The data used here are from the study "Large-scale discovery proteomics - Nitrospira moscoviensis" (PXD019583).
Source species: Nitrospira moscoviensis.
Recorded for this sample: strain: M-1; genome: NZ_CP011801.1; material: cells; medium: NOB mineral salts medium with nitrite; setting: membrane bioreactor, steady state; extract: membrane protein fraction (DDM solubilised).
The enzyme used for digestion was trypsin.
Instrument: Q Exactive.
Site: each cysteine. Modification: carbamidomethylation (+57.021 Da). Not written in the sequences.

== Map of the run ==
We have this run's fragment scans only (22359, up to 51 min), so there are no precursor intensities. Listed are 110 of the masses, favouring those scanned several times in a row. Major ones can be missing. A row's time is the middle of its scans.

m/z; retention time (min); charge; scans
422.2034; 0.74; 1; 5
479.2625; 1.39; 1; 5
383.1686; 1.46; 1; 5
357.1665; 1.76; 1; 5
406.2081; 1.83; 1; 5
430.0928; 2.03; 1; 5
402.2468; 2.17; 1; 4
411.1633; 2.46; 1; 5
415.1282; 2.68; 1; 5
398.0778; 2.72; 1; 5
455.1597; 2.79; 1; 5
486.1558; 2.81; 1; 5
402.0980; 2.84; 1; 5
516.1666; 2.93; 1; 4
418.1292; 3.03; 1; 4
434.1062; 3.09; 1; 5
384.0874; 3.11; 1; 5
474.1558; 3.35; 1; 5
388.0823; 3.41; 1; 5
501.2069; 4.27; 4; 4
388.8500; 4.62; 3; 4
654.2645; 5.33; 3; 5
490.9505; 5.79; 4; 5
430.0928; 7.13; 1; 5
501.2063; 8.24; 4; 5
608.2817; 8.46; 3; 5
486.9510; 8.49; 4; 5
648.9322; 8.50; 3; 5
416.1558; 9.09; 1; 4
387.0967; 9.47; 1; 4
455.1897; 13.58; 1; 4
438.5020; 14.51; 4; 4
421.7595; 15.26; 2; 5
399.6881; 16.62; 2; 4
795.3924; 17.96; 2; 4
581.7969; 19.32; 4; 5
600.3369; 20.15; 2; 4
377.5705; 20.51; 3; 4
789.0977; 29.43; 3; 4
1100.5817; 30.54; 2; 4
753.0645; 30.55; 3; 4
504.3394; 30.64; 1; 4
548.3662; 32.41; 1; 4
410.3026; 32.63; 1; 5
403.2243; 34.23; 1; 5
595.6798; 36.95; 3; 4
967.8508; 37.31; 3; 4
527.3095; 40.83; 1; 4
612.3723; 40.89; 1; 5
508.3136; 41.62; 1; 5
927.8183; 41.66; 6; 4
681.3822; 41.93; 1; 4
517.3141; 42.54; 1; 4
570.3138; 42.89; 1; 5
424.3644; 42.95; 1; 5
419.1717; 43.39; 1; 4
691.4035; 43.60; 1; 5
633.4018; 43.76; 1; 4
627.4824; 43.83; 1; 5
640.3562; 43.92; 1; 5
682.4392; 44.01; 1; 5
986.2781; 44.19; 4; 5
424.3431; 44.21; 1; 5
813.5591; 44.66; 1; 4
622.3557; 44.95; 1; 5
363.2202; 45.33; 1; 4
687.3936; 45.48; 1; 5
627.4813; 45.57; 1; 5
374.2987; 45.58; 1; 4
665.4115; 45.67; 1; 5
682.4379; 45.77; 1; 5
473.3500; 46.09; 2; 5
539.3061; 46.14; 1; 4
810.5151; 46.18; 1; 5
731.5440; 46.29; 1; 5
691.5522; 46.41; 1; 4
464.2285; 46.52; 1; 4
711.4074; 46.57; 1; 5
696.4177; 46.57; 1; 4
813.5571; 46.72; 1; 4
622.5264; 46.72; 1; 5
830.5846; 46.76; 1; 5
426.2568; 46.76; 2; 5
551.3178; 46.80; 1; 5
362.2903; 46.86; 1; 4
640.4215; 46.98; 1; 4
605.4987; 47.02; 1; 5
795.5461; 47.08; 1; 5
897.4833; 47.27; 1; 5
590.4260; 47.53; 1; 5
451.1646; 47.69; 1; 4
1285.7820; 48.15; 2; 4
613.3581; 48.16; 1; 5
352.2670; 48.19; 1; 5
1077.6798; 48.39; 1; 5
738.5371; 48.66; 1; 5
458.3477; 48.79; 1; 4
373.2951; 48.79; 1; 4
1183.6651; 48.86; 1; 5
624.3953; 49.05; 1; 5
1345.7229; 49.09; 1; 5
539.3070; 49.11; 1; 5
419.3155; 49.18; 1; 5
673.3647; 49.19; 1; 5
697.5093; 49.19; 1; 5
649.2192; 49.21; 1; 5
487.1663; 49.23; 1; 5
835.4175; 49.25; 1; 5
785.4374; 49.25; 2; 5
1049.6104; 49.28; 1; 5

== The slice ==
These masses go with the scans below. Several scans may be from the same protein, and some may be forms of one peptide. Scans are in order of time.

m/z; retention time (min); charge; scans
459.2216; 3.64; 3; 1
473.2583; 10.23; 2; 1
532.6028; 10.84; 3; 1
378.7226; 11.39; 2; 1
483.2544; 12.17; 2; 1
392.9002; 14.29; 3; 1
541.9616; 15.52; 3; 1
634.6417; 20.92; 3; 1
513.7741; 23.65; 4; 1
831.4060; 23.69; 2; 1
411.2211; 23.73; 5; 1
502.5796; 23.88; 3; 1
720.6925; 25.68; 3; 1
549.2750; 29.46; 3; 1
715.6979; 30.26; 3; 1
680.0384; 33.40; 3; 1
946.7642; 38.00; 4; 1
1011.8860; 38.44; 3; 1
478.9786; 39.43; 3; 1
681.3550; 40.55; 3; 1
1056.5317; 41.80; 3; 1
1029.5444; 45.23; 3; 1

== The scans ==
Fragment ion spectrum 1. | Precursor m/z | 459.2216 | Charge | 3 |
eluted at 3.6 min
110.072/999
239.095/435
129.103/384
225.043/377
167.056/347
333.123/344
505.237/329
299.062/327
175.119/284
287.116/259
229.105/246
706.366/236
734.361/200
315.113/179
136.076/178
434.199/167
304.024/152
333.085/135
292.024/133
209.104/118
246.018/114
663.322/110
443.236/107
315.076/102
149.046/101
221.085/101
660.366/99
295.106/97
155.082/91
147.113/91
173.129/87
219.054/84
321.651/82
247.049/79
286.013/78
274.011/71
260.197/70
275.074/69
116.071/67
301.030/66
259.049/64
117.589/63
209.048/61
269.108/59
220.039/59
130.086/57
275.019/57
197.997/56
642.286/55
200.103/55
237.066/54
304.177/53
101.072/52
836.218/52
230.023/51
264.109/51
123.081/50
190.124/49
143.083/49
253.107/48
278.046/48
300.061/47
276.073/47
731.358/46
Putative peptide: RAGTGYGAHASGDR (confidence 0.90)
Peaks accounted for:
ion	m/z
y1	175.119
y4	434.199
y5	505.237
y6^2+	321.651
b5	443.236
b7	663.322
b8	734.361
a8	706.366
imm(H)	110.072
imm(Y)	136.076

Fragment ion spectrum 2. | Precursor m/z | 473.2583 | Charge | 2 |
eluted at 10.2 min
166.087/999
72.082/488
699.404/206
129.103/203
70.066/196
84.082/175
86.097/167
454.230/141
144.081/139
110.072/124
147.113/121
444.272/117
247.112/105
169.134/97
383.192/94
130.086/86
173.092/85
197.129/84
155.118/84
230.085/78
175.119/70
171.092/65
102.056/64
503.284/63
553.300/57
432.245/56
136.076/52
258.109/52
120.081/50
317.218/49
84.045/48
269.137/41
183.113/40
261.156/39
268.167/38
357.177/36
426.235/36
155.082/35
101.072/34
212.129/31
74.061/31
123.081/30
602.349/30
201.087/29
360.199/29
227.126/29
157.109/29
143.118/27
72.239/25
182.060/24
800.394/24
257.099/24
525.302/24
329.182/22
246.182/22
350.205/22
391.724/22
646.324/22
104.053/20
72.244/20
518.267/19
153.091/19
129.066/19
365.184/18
Putative peptide: VM(ox)PVADAVK (confidence 0.99)
Peaks accounted for:
ion	m/z
y1	147.113
y2	246.182
y3	317.218
y4	432.245
y5	503.284
y6	602.349
y7	699.404
y7^2+	350.205
b2	247.112
y1-H2O	129.103
y1-NH3	130.086
b2-CH4SO	183.113
ADA internal	258.109
PVA internal	268.167
VADA internal	357.177
PVAD internal	383.192
PVADA internal	454.230
PVADAV internal	553.300
imm(P)	70.066
imm(V)	72.082
imm(K-NH3)	84.082
imm(M)	104.053

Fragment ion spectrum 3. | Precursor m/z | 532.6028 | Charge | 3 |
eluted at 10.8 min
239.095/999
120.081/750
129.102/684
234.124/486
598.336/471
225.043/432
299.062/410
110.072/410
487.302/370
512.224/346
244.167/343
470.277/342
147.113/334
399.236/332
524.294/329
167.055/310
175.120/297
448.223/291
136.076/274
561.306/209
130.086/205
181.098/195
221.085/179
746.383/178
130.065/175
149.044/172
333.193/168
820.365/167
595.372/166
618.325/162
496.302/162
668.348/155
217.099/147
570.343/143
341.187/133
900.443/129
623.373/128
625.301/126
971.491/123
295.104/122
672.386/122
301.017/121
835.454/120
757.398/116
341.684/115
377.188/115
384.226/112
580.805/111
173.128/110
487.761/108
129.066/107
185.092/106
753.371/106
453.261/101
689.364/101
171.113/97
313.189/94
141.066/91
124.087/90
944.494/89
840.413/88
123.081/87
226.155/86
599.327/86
Putative peptide: RIEAQTGSGALAM(ox)M(ox)K (confidence 0.99)
Peaks accounted for:
ion	m/z
y1	147.113
y4	512.224
y5	625.301
y7	753.371
y7^2+	377.188
b3	399.236
b4	470.277
b5	598.336
b9	900.443
b10	971.491
y1-H2O	129.102
y1-NH3	130.086
y4-CH4SO	448.223
y5-CH4SO	561.306
y7-CH4SO	689.364
b6-H2O^2+	341.187
b6-NH3^2+	341.684
a5	570.343
GALA internal	313.189

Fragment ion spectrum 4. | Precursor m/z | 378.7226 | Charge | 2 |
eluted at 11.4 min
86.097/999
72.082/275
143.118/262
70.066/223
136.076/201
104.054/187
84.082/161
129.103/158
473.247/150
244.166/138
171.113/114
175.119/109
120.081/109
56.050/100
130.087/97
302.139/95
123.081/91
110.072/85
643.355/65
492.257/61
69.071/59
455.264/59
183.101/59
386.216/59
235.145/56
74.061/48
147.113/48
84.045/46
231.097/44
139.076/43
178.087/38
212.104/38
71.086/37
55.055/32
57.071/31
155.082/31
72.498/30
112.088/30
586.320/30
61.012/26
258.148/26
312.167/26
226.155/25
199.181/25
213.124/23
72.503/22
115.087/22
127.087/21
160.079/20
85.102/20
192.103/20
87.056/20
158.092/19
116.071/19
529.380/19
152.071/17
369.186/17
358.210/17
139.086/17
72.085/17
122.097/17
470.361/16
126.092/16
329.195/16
Putative peptide: IGISGPGR (confidence 0.99)
Peaks accounted for:
ion	m/z
y1	175.119
y3	329.195
y4	386.216
y5	473.247
y7	643.355
b2	171.113
y1-NH3	158.092
y3-NH3	312.167
y4-NH3	369.186
a2	143.118
GP-CO internal	127.087
GP internal	155.082
GPG internal	212.104
imm(P)	70.066
imm(L/I)	86.097
imm(R-NH3)	112.088

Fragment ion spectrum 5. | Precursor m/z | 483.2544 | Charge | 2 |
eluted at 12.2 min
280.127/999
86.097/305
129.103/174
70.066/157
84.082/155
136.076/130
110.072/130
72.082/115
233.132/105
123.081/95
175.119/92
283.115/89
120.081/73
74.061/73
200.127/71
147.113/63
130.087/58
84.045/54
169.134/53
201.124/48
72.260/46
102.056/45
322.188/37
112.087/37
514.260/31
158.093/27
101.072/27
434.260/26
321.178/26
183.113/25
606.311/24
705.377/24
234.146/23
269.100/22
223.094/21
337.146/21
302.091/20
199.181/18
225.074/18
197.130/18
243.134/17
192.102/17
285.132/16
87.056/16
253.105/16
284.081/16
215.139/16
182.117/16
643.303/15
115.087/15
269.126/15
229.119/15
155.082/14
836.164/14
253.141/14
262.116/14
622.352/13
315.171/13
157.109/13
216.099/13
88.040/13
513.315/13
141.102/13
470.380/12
Putative peptide: M(ox)IVGDISSK (confidence 0.99)
Peaks accounted for:
ion	m/z
y1	147.113
y2	234.146
y3	321.178
y4	434.260
y6	606.311
y7	705.377
y1-H2O	129.103
y1-NH3	130.087
b2-CH4SO	197.130
a2	233.132
imm(V)	72.082
imm(K-NH3)	84.082
imm(L/I)	86.097
imm(D)	88.040

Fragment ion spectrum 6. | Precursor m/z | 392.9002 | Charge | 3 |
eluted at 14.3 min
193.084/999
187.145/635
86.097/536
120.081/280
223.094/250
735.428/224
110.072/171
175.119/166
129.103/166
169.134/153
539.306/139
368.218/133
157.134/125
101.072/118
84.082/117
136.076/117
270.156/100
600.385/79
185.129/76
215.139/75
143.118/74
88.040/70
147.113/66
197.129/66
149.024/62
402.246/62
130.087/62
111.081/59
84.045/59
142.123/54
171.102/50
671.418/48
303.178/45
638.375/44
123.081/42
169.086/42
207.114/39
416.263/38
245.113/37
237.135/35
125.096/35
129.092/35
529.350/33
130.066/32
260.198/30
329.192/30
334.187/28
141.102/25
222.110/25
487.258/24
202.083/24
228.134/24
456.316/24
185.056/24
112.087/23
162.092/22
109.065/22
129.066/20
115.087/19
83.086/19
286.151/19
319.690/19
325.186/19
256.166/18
Putative peptide: TIAGVPVHVQR (confidence 0.99)
Peaks accounted for:
ion	m/z
y1	175.119
y2	303.178
y3	402.246
y4	539.306
y4^2+	270.156
y5^2+	319.690
y6	735.428
y6^2+	368.218
b2	215.139
y2-NH3	286.151
b2-H2O	197.129
b4-H2O	325.186
a2	187.145
AGV internal	228.134
PVH internal	334.187
imm(Q-NH3)	84.045
imm(L/I)	86.097
imm(Q)	101.072
imm(H)	110.072
imm(R-NH3)	112.087

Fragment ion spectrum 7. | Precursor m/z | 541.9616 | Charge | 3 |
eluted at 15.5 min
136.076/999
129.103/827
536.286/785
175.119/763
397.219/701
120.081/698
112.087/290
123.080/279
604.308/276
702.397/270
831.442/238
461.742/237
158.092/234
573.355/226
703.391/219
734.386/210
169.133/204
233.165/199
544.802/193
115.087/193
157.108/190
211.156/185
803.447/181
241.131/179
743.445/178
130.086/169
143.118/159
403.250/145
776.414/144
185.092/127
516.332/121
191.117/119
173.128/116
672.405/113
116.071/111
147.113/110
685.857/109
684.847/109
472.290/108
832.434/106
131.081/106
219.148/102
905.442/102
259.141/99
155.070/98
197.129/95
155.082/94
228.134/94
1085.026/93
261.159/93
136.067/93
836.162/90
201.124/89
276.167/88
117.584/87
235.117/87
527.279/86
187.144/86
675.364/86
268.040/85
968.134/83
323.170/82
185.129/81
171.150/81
Putative peptide: RVFLGEETRPYTR (confidence 0.99)
Peaks accounted for:
ion	m/z
y1	175.119
y2	276.167
y4	536.286
y6^2+	397.219
y7^2+	461.742
y11^2+	684.847
y12^2+	734.386
b3	403.250
b4	516.332
b5	573.355
b6	702.397
b7	831.442
b9^2+	544.802
y1-H2O	157.108
y1-NH3	158.092
y2-NH3	259.141
y5-NH3	675.364
y6-NH3	776.414
y7-NH3	905.442
a7	803.447
FL-CO internal	233.165
FL internal	261.159
imm(R-NH3)	112.087
imm(F)	120.081
imm(Y)	136.076

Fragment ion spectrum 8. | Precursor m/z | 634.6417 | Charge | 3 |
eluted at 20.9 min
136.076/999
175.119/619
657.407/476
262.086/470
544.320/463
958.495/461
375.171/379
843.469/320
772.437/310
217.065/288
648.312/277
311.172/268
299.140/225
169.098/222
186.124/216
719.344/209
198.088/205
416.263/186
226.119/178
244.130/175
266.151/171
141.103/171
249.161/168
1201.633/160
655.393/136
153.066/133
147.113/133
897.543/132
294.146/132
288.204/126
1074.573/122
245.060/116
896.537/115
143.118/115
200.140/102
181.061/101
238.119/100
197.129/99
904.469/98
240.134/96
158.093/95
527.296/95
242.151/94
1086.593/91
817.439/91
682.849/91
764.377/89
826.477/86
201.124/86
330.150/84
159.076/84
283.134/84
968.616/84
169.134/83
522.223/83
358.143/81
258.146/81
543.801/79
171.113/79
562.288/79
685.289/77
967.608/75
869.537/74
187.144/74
Putative peptide: M(ox)NIYYDKDADIQQIR (confidence 0.99)
Peaks accounted for:
ion	m/z
y1	175.119
y2	288.204
y3	416.263
y4	544.320
y5	657.407
y6	772.437
y7	843.469
y8	958.495
y9	1086.593
y9^2+	543.801
y11^2+	682.849
y12^2+	764.377
b2	262.086
b3	375.171
y1-NH3	158.093
y4-NH3	527.296
b2-CH4SO	198.088
b2-NH3	245.060
b3-CH4SO	311.172
b3-NH3	358.143
IQ internal	242.151
DK internal	244.130
YDKD internal	522.223
imm(Y)	136.076

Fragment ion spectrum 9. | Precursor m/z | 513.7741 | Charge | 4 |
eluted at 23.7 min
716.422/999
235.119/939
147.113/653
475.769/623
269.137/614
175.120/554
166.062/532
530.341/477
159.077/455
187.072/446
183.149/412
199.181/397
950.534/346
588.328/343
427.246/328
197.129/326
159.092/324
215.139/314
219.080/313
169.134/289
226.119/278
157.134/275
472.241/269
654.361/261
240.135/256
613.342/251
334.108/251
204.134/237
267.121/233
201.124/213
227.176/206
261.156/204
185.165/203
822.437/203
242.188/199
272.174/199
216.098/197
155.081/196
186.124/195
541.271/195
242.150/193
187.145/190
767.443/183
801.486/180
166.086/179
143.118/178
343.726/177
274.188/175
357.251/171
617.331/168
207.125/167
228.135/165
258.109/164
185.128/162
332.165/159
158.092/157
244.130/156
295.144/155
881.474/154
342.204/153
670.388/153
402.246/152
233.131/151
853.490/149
Putative peptide: ADAM(ox)LLDLKDPHWLNRK (confidence 0.90)
Peaks accounted for:
ion	m/z
y1	147.113
y4	530.341
y5	716.422
y6	853.490
y6^2+	427.246
y7	950.534
y7^2+	475.769
b2	187.072
b3	258.109
y9-H2O^2+	588.328
a2	159.077
AM(ox)L internal	332.165
DAM(ox) internal	334.108
LLD internal	342.204
DLKD internal	472.241
imm(W)	159.092

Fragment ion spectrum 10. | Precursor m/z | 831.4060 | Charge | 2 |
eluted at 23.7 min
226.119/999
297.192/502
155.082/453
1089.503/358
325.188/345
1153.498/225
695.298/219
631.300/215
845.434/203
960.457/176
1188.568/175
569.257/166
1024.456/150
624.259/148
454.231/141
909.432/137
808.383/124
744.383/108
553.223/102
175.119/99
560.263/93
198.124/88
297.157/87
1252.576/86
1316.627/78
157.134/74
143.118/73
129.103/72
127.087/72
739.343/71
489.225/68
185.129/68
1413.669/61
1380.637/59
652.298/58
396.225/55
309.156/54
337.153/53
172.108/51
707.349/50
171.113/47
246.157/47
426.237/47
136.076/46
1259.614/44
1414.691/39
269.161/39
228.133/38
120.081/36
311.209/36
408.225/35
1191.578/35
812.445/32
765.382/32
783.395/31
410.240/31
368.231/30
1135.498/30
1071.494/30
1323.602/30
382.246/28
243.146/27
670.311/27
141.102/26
Putative peptide: IAPGAVEDTLAACM(ox)AR (confidence 0.99)
Peaks accounted for:
ion	m/z
y1	175.119
y2	246.157
y4	553.223
y5	624.259
y6	695.298
y7	808.383
y8	909.432
y9	1024.456
y10	1153.498
y11	1252.576
y12	1323.602
y13	1380.637
y14^2+	739.343
b2	185.129
b5	410.240
y4-CH4SO	489.225
y5-CH4SO	560.263
y6-CH4SO	631.300
y7-CH4SO	744.383
y8-CH4SO	845.434
y9-CH4SO	960.457
y10-CH4SO	1089.503
y10-H2O	1135.498
y11-CH4SO	1188.568
y12-CH4SO	1259.614
y13-CH4SO	1316.627
y14-CH4SO^2+	707.349
a2	157.134
a5	382.246
APG internal	226.119
GAV internal	228.133
APGA internal	297.157
PGAV internal	325.188
PGAVE internal	454.231
PGAVED internal	569.257

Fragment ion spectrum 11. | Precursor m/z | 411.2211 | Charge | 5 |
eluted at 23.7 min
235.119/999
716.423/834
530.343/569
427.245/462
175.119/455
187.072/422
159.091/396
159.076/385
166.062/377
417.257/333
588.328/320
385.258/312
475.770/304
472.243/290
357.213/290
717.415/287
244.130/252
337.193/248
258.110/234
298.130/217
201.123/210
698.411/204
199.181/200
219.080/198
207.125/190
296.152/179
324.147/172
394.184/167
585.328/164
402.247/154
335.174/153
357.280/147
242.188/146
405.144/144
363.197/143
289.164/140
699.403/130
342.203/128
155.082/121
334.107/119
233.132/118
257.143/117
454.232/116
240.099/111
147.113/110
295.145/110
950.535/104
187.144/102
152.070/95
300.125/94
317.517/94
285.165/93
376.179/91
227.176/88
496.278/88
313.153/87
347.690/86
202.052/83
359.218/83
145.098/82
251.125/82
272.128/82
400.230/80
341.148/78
The same neutral mass as scan 9, at another charge and at about the same time. Shared peaks include scan 9's b2, b3, y1, y4, y5, y6^2+, y7 and y7^2+.
Putative peptide: ADAM(ox)LLDLKDPHWLNRK (confidence 0.99)
Peaks accounted for:
ion	m/z
y1	147.113
y3	417.257
y4	530.343
y5	716.423
y6^2+	427.245
y6^3+	285.165
y7	950.535
y7^2+	475.770
y7^3+	317.517
b2	187.072
b3	258.110
b4	405.144
y3-NH3	400.230
y5-NH3	699.403
y9-H2O^2+	588.328
b3-H2O	240.099
b4-CH4SO	341.148
b5-CH4SO	454.232
a2	159.076
DAM(ox) internal	334.107
LLD internal	342.203
DLK internal	357.213
DLKD internal	472.243
imm(W)	159.091

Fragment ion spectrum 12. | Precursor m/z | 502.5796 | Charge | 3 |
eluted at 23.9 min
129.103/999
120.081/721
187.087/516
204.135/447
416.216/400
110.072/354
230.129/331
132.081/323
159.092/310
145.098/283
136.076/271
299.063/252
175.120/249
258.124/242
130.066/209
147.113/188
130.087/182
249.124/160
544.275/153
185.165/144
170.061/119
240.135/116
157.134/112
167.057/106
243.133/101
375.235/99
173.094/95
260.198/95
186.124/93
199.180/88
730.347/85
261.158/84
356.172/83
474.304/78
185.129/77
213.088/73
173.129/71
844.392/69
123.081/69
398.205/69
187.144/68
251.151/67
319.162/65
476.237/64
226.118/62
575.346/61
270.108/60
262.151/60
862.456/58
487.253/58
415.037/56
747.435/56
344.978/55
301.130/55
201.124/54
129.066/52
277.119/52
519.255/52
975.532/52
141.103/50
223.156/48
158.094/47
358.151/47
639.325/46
Putative peptide: AWFEKNWGAPDGK (confidence 0.99)
Peaks accounted for:
ion	m/z
y1	147.113
y2	204.135
y3	319.162
y4	416.216
y5	487.253
y6	544.275
y7	730.347
y8	844.392
b2	258.124
y1-H2O	129.103
y1-NH3	130.087
y2-H2O	186.124
y4-H2O	398.205
a2	230.129
GAP internal	226.118
PDG internal	270.108
NWG internal	358.151
FEKN internal	519.255
imm(F)	120.081
imm(W)	159.092

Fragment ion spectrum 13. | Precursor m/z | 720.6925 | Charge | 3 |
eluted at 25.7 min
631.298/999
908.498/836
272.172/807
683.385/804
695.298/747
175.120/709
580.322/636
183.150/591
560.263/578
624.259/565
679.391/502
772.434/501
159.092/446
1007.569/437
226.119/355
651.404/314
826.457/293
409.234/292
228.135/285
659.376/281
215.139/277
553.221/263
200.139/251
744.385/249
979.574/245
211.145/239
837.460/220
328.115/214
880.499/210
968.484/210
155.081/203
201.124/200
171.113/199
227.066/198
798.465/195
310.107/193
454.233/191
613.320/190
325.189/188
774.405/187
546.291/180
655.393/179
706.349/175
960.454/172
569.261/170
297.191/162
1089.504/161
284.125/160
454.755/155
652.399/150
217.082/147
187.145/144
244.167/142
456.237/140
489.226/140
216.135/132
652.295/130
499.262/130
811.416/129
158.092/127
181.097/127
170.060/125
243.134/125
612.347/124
Against scan 10, the neutral mass is about 498.26 Da heavier. The peaks in common include that scan's y1, y4, y5 and y6. Moved by the same mass: scan 10's b2 to 683.385 (b6 here), b5 to 908.498 (b9 here).
Putative peptide: NIDRIAPGAVEDTLAACM(ox)AR (confidence 0.99)
Peaks accounted for:
ion	m/z
y1	175.120
y4	553.221
y5	624.259
y6	695.298
b2	228.135
b4	499.262
b5	612.347
b6	683.385
b8	837.460
b9	908.498
b9^2+	454.755
b10	1007.569
y1-NH3	158.092
y4-CH4SO	489.226
y5-CH4SO	560.263
y6-CH4SO	631.298
y7-CH4SO	744.385
y9-CH4SO	960.454
y10-CH4SO	1089.504
a2	200.139
a6	655.393
a9	880.499
a10	979.574
APG internal	226.119
PGAV internal	325.189
PGAVE internal	454.233
PGAVED internal	569.261

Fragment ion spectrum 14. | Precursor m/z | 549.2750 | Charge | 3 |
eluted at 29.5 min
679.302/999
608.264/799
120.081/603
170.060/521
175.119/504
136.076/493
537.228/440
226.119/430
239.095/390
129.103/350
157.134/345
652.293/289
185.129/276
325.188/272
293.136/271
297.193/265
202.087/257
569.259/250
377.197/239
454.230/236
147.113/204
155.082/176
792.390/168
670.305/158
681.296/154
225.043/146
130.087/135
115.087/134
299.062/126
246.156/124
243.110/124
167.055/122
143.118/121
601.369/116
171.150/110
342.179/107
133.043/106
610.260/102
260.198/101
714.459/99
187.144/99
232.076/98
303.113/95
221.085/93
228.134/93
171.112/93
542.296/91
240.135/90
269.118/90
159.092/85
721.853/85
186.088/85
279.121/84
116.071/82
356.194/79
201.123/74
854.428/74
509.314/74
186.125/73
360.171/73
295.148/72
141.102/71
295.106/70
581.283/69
Against scan 10, this peptide measures about 15.99 Da lighter. The peaks in common include that scan's b2, y1 and y2. Moved by the same mass: that scan's y4 to 537.228, y5 to 608.264, y6 to 679.302, y7 to 792.390.
Putative peptide: IAPGAVEDTLAACMAR (confidence 0.99)
Peaks accounted for:
ion	m/z
y1	175.119
y2	246.156
y3	377.197
y4	537.228
y4^2+	269.118
y5	608.264
y6	679.302
y7	792.390
y10^2+	569.259
b2	185.129
b6	509.314
b9	854.428
y3-NH3	360.171
a2	157.134
APG internal	226.119
GAV internal	228.134
AAC internal	303.113
PGAV internal	325.188
PGAVE internal	454.230
imm(C(cam))	133.043

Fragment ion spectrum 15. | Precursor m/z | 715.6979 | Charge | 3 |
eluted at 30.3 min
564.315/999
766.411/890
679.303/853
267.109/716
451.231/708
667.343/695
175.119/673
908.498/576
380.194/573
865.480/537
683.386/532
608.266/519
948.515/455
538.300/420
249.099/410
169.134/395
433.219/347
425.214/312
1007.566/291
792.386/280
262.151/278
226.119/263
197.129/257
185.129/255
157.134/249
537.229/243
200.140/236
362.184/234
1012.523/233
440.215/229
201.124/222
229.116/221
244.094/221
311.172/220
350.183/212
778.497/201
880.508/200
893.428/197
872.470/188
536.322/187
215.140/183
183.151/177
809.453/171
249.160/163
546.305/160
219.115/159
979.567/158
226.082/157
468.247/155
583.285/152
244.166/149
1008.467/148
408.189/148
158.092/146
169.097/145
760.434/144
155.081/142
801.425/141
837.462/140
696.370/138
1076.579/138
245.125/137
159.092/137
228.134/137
Putative peptide: NIDRIAPGAVEDTLAACMAR picked at isotope +1 (confidence 0.99)
Peaks accounted for:
ion	m/z
y1	175.119
y4	537.229
y5	608.266
y6	679.303
y7	792.386
y8	893.428
y9	1008.467
b2	228.134
b6	683.386
b8	837.462
b9	908.498
b10	1007.566
y1-NH3	158.092
a2	200.140
a9	880.508
a10	979.567
APG internal	226.119

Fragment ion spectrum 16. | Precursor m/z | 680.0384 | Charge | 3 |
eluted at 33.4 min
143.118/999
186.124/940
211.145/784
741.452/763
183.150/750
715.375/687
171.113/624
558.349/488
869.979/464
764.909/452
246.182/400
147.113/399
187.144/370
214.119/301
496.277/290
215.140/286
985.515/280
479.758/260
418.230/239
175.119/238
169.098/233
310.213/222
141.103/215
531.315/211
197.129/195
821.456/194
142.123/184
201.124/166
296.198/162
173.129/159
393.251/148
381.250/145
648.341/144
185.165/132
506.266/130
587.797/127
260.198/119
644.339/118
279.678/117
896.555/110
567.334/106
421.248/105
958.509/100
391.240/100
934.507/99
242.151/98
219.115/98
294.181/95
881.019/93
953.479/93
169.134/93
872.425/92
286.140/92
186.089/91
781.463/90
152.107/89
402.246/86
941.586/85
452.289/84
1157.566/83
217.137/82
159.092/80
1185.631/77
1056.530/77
Putative peptide: AVEPLVAALTDEVGDVRQR (confidence 0.99)
Peaks accounted for:
ion	m/z
y1	175.119
y4	558.349
y4^2+	279.678
y8	958.509
y8^2+	479.758
y10^2+	587.797
y11^2+	644.339
y13^2+	715.375
y14^2+	764.909
y15^2+	821.456
y16^2+	869.979
y17^2+	934.507
b2	171.113
y10-NH3	1157.566
a2	143.118
VAA internal	242.151
EVG internal	286.140
PLV internal	310.213
PLVA internal	381.250
PLVAA internal	452.289
Probably mixed in: LTVVRPDGM(ox)ISLPLIGDVK (3+, m/z 680.39): y1 147.113, b2 215.140, y2 246.182, y4 418.230, y5 531.315, y7 741.452, b7 781.463, b9 985.515, b11 1185.631

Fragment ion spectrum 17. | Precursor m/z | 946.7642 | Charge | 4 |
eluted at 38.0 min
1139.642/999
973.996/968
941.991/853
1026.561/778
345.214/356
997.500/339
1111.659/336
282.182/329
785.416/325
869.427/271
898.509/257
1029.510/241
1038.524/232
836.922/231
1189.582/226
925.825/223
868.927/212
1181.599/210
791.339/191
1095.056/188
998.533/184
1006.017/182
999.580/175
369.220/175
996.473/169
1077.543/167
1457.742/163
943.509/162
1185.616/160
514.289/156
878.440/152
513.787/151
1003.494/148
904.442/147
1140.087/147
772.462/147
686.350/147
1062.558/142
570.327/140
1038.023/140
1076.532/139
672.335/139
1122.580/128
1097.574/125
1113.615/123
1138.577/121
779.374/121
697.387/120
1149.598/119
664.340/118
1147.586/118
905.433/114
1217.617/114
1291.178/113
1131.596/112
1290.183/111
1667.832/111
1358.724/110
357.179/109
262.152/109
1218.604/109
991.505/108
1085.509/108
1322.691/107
Putative peptide: DGTRIEILQLPLASSLQPIPNLSESEGRFVAM(ox)QR picked at isotope +2 (confidence 0.60); DGTRIEILQLPLASSLQ(deam)PIPNLSESEGRFVAM(ox)QR picked at isotope +1 (confidence 0.30)
Peaks accounted for (best match):
ion	m/z
y15^2+	868.927
y17^2+	973.996
y18^2+	1038.023
y21^2+	1181.599
b6	672.335
b7	785.416
b8	898.509
b9	1026.561
b9^2+	513.787
b10	1139.642
b10^2+	570.327
y15-CH4SO^2+	836.922
y18-NH3^2+	1029.510
y21-CH4SO^2+	1149.598
a10	1111.659
p-NH3^4+	941.991
PLA internal	282.182
b9^2+ M+1	514.289
y15^2+ M+1	869.427
y18^2+ M+1	1038.524

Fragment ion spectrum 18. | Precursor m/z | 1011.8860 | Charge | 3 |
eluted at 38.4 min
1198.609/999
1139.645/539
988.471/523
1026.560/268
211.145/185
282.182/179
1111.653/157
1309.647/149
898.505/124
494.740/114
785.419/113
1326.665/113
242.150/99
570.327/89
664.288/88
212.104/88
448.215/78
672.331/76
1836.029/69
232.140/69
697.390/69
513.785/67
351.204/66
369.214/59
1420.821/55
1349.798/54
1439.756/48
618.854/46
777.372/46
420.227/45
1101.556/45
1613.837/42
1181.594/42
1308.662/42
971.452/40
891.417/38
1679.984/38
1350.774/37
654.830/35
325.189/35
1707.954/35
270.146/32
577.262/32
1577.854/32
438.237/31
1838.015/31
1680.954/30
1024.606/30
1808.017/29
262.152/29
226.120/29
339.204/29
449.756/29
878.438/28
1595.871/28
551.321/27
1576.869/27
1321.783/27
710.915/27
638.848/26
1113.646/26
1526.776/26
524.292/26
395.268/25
Putative peptide: DGTRIEILQLPLASSLQPIPNLSESEGR (confidence 0.99)
Peaks accounted for:
ion	m/z
y2	232.140
y4	448.215
y5	577.262
y6	664.288
y7	777.372
y8	891.417
y9	988.471
y9^2+	494.740
y10	1101.556
y11	1198.609
y12	1326.665
y13	1439.756
y14	1526.776
y15	1613.837
b6	672.331
b7	785.419
b8	898.505
b8^2+	449.756
b9	1026.560
b9^2+	513.785
b10	1139.645
b10^2+	570.327
b11^2+	618.854
b12	1349.798
b13	1420.821
b13^2+	710.915
b16	1707.954
b17	1836.029
y9-NH3	971.452
y11-NH3	1181.594
y12-H2O	1308.662
y12-NH3	1309.647
y12-H2O^2+	654.830
b15-H2O	1576.869
b15-NH3	1577.854
a10	1111.653
a12	1321.783
a16	1679.984
LP internal	211.145
PN internal	212.104
QP internal	226.120
LQ internal	242.150
PLA internal	282.182
IPN internal	325.189
QLP internal	339.204
PLAS internal	369.214
LPLA internal	395.268

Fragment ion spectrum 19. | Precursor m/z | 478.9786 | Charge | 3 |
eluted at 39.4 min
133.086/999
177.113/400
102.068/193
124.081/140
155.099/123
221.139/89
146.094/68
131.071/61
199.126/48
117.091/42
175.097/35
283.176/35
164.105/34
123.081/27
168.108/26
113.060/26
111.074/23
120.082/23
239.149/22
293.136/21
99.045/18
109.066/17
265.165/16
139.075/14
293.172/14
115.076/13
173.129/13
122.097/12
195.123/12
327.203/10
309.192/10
Putative peptide: no peptide assigned

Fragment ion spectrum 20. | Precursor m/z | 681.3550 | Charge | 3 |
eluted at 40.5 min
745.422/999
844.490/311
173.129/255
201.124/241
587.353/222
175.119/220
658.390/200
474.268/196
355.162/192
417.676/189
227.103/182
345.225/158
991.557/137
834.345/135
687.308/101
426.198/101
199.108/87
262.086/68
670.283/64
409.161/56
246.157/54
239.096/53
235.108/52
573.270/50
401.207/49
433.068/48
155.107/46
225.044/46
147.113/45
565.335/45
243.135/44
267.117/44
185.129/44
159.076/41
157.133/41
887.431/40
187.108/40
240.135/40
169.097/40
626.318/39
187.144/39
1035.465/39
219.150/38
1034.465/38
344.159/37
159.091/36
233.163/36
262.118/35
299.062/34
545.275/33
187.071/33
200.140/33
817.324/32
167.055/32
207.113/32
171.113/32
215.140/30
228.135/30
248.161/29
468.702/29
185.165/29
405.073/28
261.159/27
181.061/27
Putative peptide: unidentified

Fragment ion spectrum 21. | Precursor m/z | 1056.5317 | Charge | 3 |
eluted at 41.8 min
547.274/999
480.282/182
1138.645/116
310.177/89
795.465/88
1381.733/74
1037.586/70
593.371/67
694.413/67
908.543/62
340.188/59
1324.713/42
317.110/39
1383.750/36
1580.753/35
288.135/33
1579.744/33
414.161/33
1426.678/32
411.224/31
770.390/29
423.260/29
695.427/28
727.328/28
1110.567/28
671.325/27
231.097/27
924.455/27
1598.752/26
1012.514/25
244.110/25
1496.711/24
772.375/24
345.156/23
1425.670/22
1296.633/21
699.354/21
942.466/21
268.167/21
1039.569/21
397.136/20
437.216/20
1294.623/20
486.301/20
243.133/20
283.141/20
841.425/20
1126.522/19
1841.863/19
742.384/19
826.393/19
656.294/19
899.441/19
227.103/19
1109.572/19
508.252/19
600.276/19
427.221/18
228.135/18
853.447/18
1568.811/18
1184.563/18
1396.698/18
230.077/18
Putative peptide: SDNPLEAVYHGLEATWGWTELTTIGLYK picked at isotope +3 (confidence 0.99)
Peaks accounted for:
ion	m/z
y2	310.177
y3	423.260
y4	480.282
y5	593.371
y6	694.413
y7	795.465
y8	908.543
y9	1037.586
y10	1138.645
y11	1324.713
y12	1381.733
b3	317.110
b4	414.161
b6	656.294
b7	727.328
b8	826.393
b10	1126.522
b12	1296.633
b13	1425.670
b14	1496.711
b4-NH3	397.136
b15-H2O	1579.744
b15-NH3	1580.753
PLE internal	340.188
TWG internal	345.156
PLEA internal	411.224
HGLE internal	437.216
b13 M+1	1426.678

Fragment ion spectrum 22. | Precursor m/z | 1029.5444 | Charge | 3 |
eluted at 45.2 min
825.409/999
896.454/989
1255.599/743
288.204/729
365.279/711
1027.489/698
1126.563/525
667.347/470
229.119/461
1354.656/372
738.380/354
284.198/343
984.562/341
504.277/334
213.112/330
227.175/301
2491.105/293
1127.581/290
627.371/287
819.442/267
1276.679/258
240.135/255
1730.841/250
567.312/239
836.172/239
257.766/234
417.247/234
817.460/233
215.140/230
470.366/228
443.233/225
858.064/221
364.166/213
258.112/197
Putative peptide: LLGITEPFLYELSGVVVEVMASAYSELR picked at isotope +1 (confidence 0.99)
Peaks accounted for:
ion	m/z
y2	288.204
y3	417.247
y4	504.277
y5	667.347
y6	738.380
y7	825.409
y8	896.454
y9	1027.489
y10	1126.563
y11	1255.599
y12	1354.656
b2	227.175
b3	284.198
b6	627.371
b11	1276.679
IT internal	215.140
VE internal	229.119

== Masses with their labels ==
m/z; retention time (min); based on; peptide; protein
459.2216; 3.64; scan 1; RAGTGYGAHASGDR; alaS
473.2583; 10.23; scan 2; VM(ox)PVADAVK; ilvC
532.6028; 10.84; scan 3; RIEAQTGSGALAM(ox)M(ox)K; alaS
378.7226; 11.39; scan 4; IGISGPGR; ecfE
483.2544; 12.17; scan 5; M(ox)IVGDISSK; ecfE
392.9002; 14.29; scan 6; TIAGVPVHVQR; alaS
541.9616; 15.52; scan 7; RVFLGEETRPYTR; alaS
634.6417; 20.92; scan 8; M(ox)NIYYDKDADIQQIR; ilvC
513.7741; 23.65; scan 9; ADAM(ox)LLDLKDPHWLNRK; HEAT repeat domain-containing protein (A0A0K2GJ17)
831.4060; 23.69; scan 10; IAPGAVEDTLAACM(ox)AR; Lipoprotein (A0A0K2GHH9)
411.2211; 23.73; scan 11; ADAM(ox)LLDLKDPHWLNRK; HEAT repeat domain-containing protein (A0A0K2GJ17)
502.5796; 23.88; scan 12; AWFEKNWGAPDGK; Lipoprotein (A0A0K2G7D5)
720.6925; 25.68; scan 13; NIDRIAPGAVEDTLAACM(ox)AR; Lipoprotein (A0A0K2GHH9)
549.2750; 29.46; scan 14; IAPGAVEDTLAACMAR; Lipoprotein (A0A0K2GHH9)
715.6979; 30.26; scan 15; NIDRIAPGAVEDTLAACMAR picked at isotope +1; Lipoprotein (A0A0K2GHH9)
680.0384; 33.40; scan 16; AVEPLVAALTDEVGDVRQR; HEAT repeat domain-containing protein (A0A0K2GJ17)
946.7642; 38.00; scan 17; DGTRIEILQLPLASSLQPIPNLSESEGRFVAM(ox)QR picked at isotope +2 (uncertain); Putative Outer membrane lipoprotein Slp (A0A0K2G8S3)
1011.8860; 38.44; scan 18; DGTRIEILQLPLASSLQPIPNLSESEGR; Putative Outer membrane lipoprotein Slp (A0A0K2G8S3)
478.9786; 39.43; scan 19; unknown; -
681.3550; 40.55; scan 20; unknown; -
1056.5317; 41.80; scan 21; SDNPLEAVYHGLEATWGWTELTTIGLYK picked at isotope +3; ecfE
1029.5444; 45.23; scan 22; LLGITEPFLYELSGVVVEVMASAYSELR picked at isotope +1; alaS

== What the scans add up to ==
- Scans 1, 3, 6, 7 and 22: 5 peptides of Alanine--tRNA ligase (alaS, A0A0K2GD80). These scans cover residues 49-61, 258-271, 315-342, 695-709 and 766-776 of its 877 residues.
- Scans 2 and 8: 2 peptides of Ketol-acid reductoisomerase (NADP(+)) (ilvC, A0A0K2G8M2). These scans cover residues 1-15 and 62-70 of its 337 residues.
- Scans 4, 5 and 21: 3 peptides of Zinc metalloprotease (ecfE, A0A0K2GA62). These scans cover residues 318-325 and 330-366 of its 463 residues.
- Scans 9, 11 and 16: 2 peptides of HEAT repeat domain-containing protein (NITMOv2_4495, A0A0K2GJ17). These scans cover residues 101-117 and 131-149 of its 235 residues.
- Scans 10, 13, 14 and 15: 2 peptides of Lipoprotein (NITMOv2_4012, A0A0K2GHH9). These scans cover residues 44-63 of its 88 residues.
- Scans 17 and 18: 2 peptides of Putative Outer membrane lipoprotein Slp (NITMOv2_0556, A0A0K2G8S3). These scans cover residues 66-99 of its 176 residues.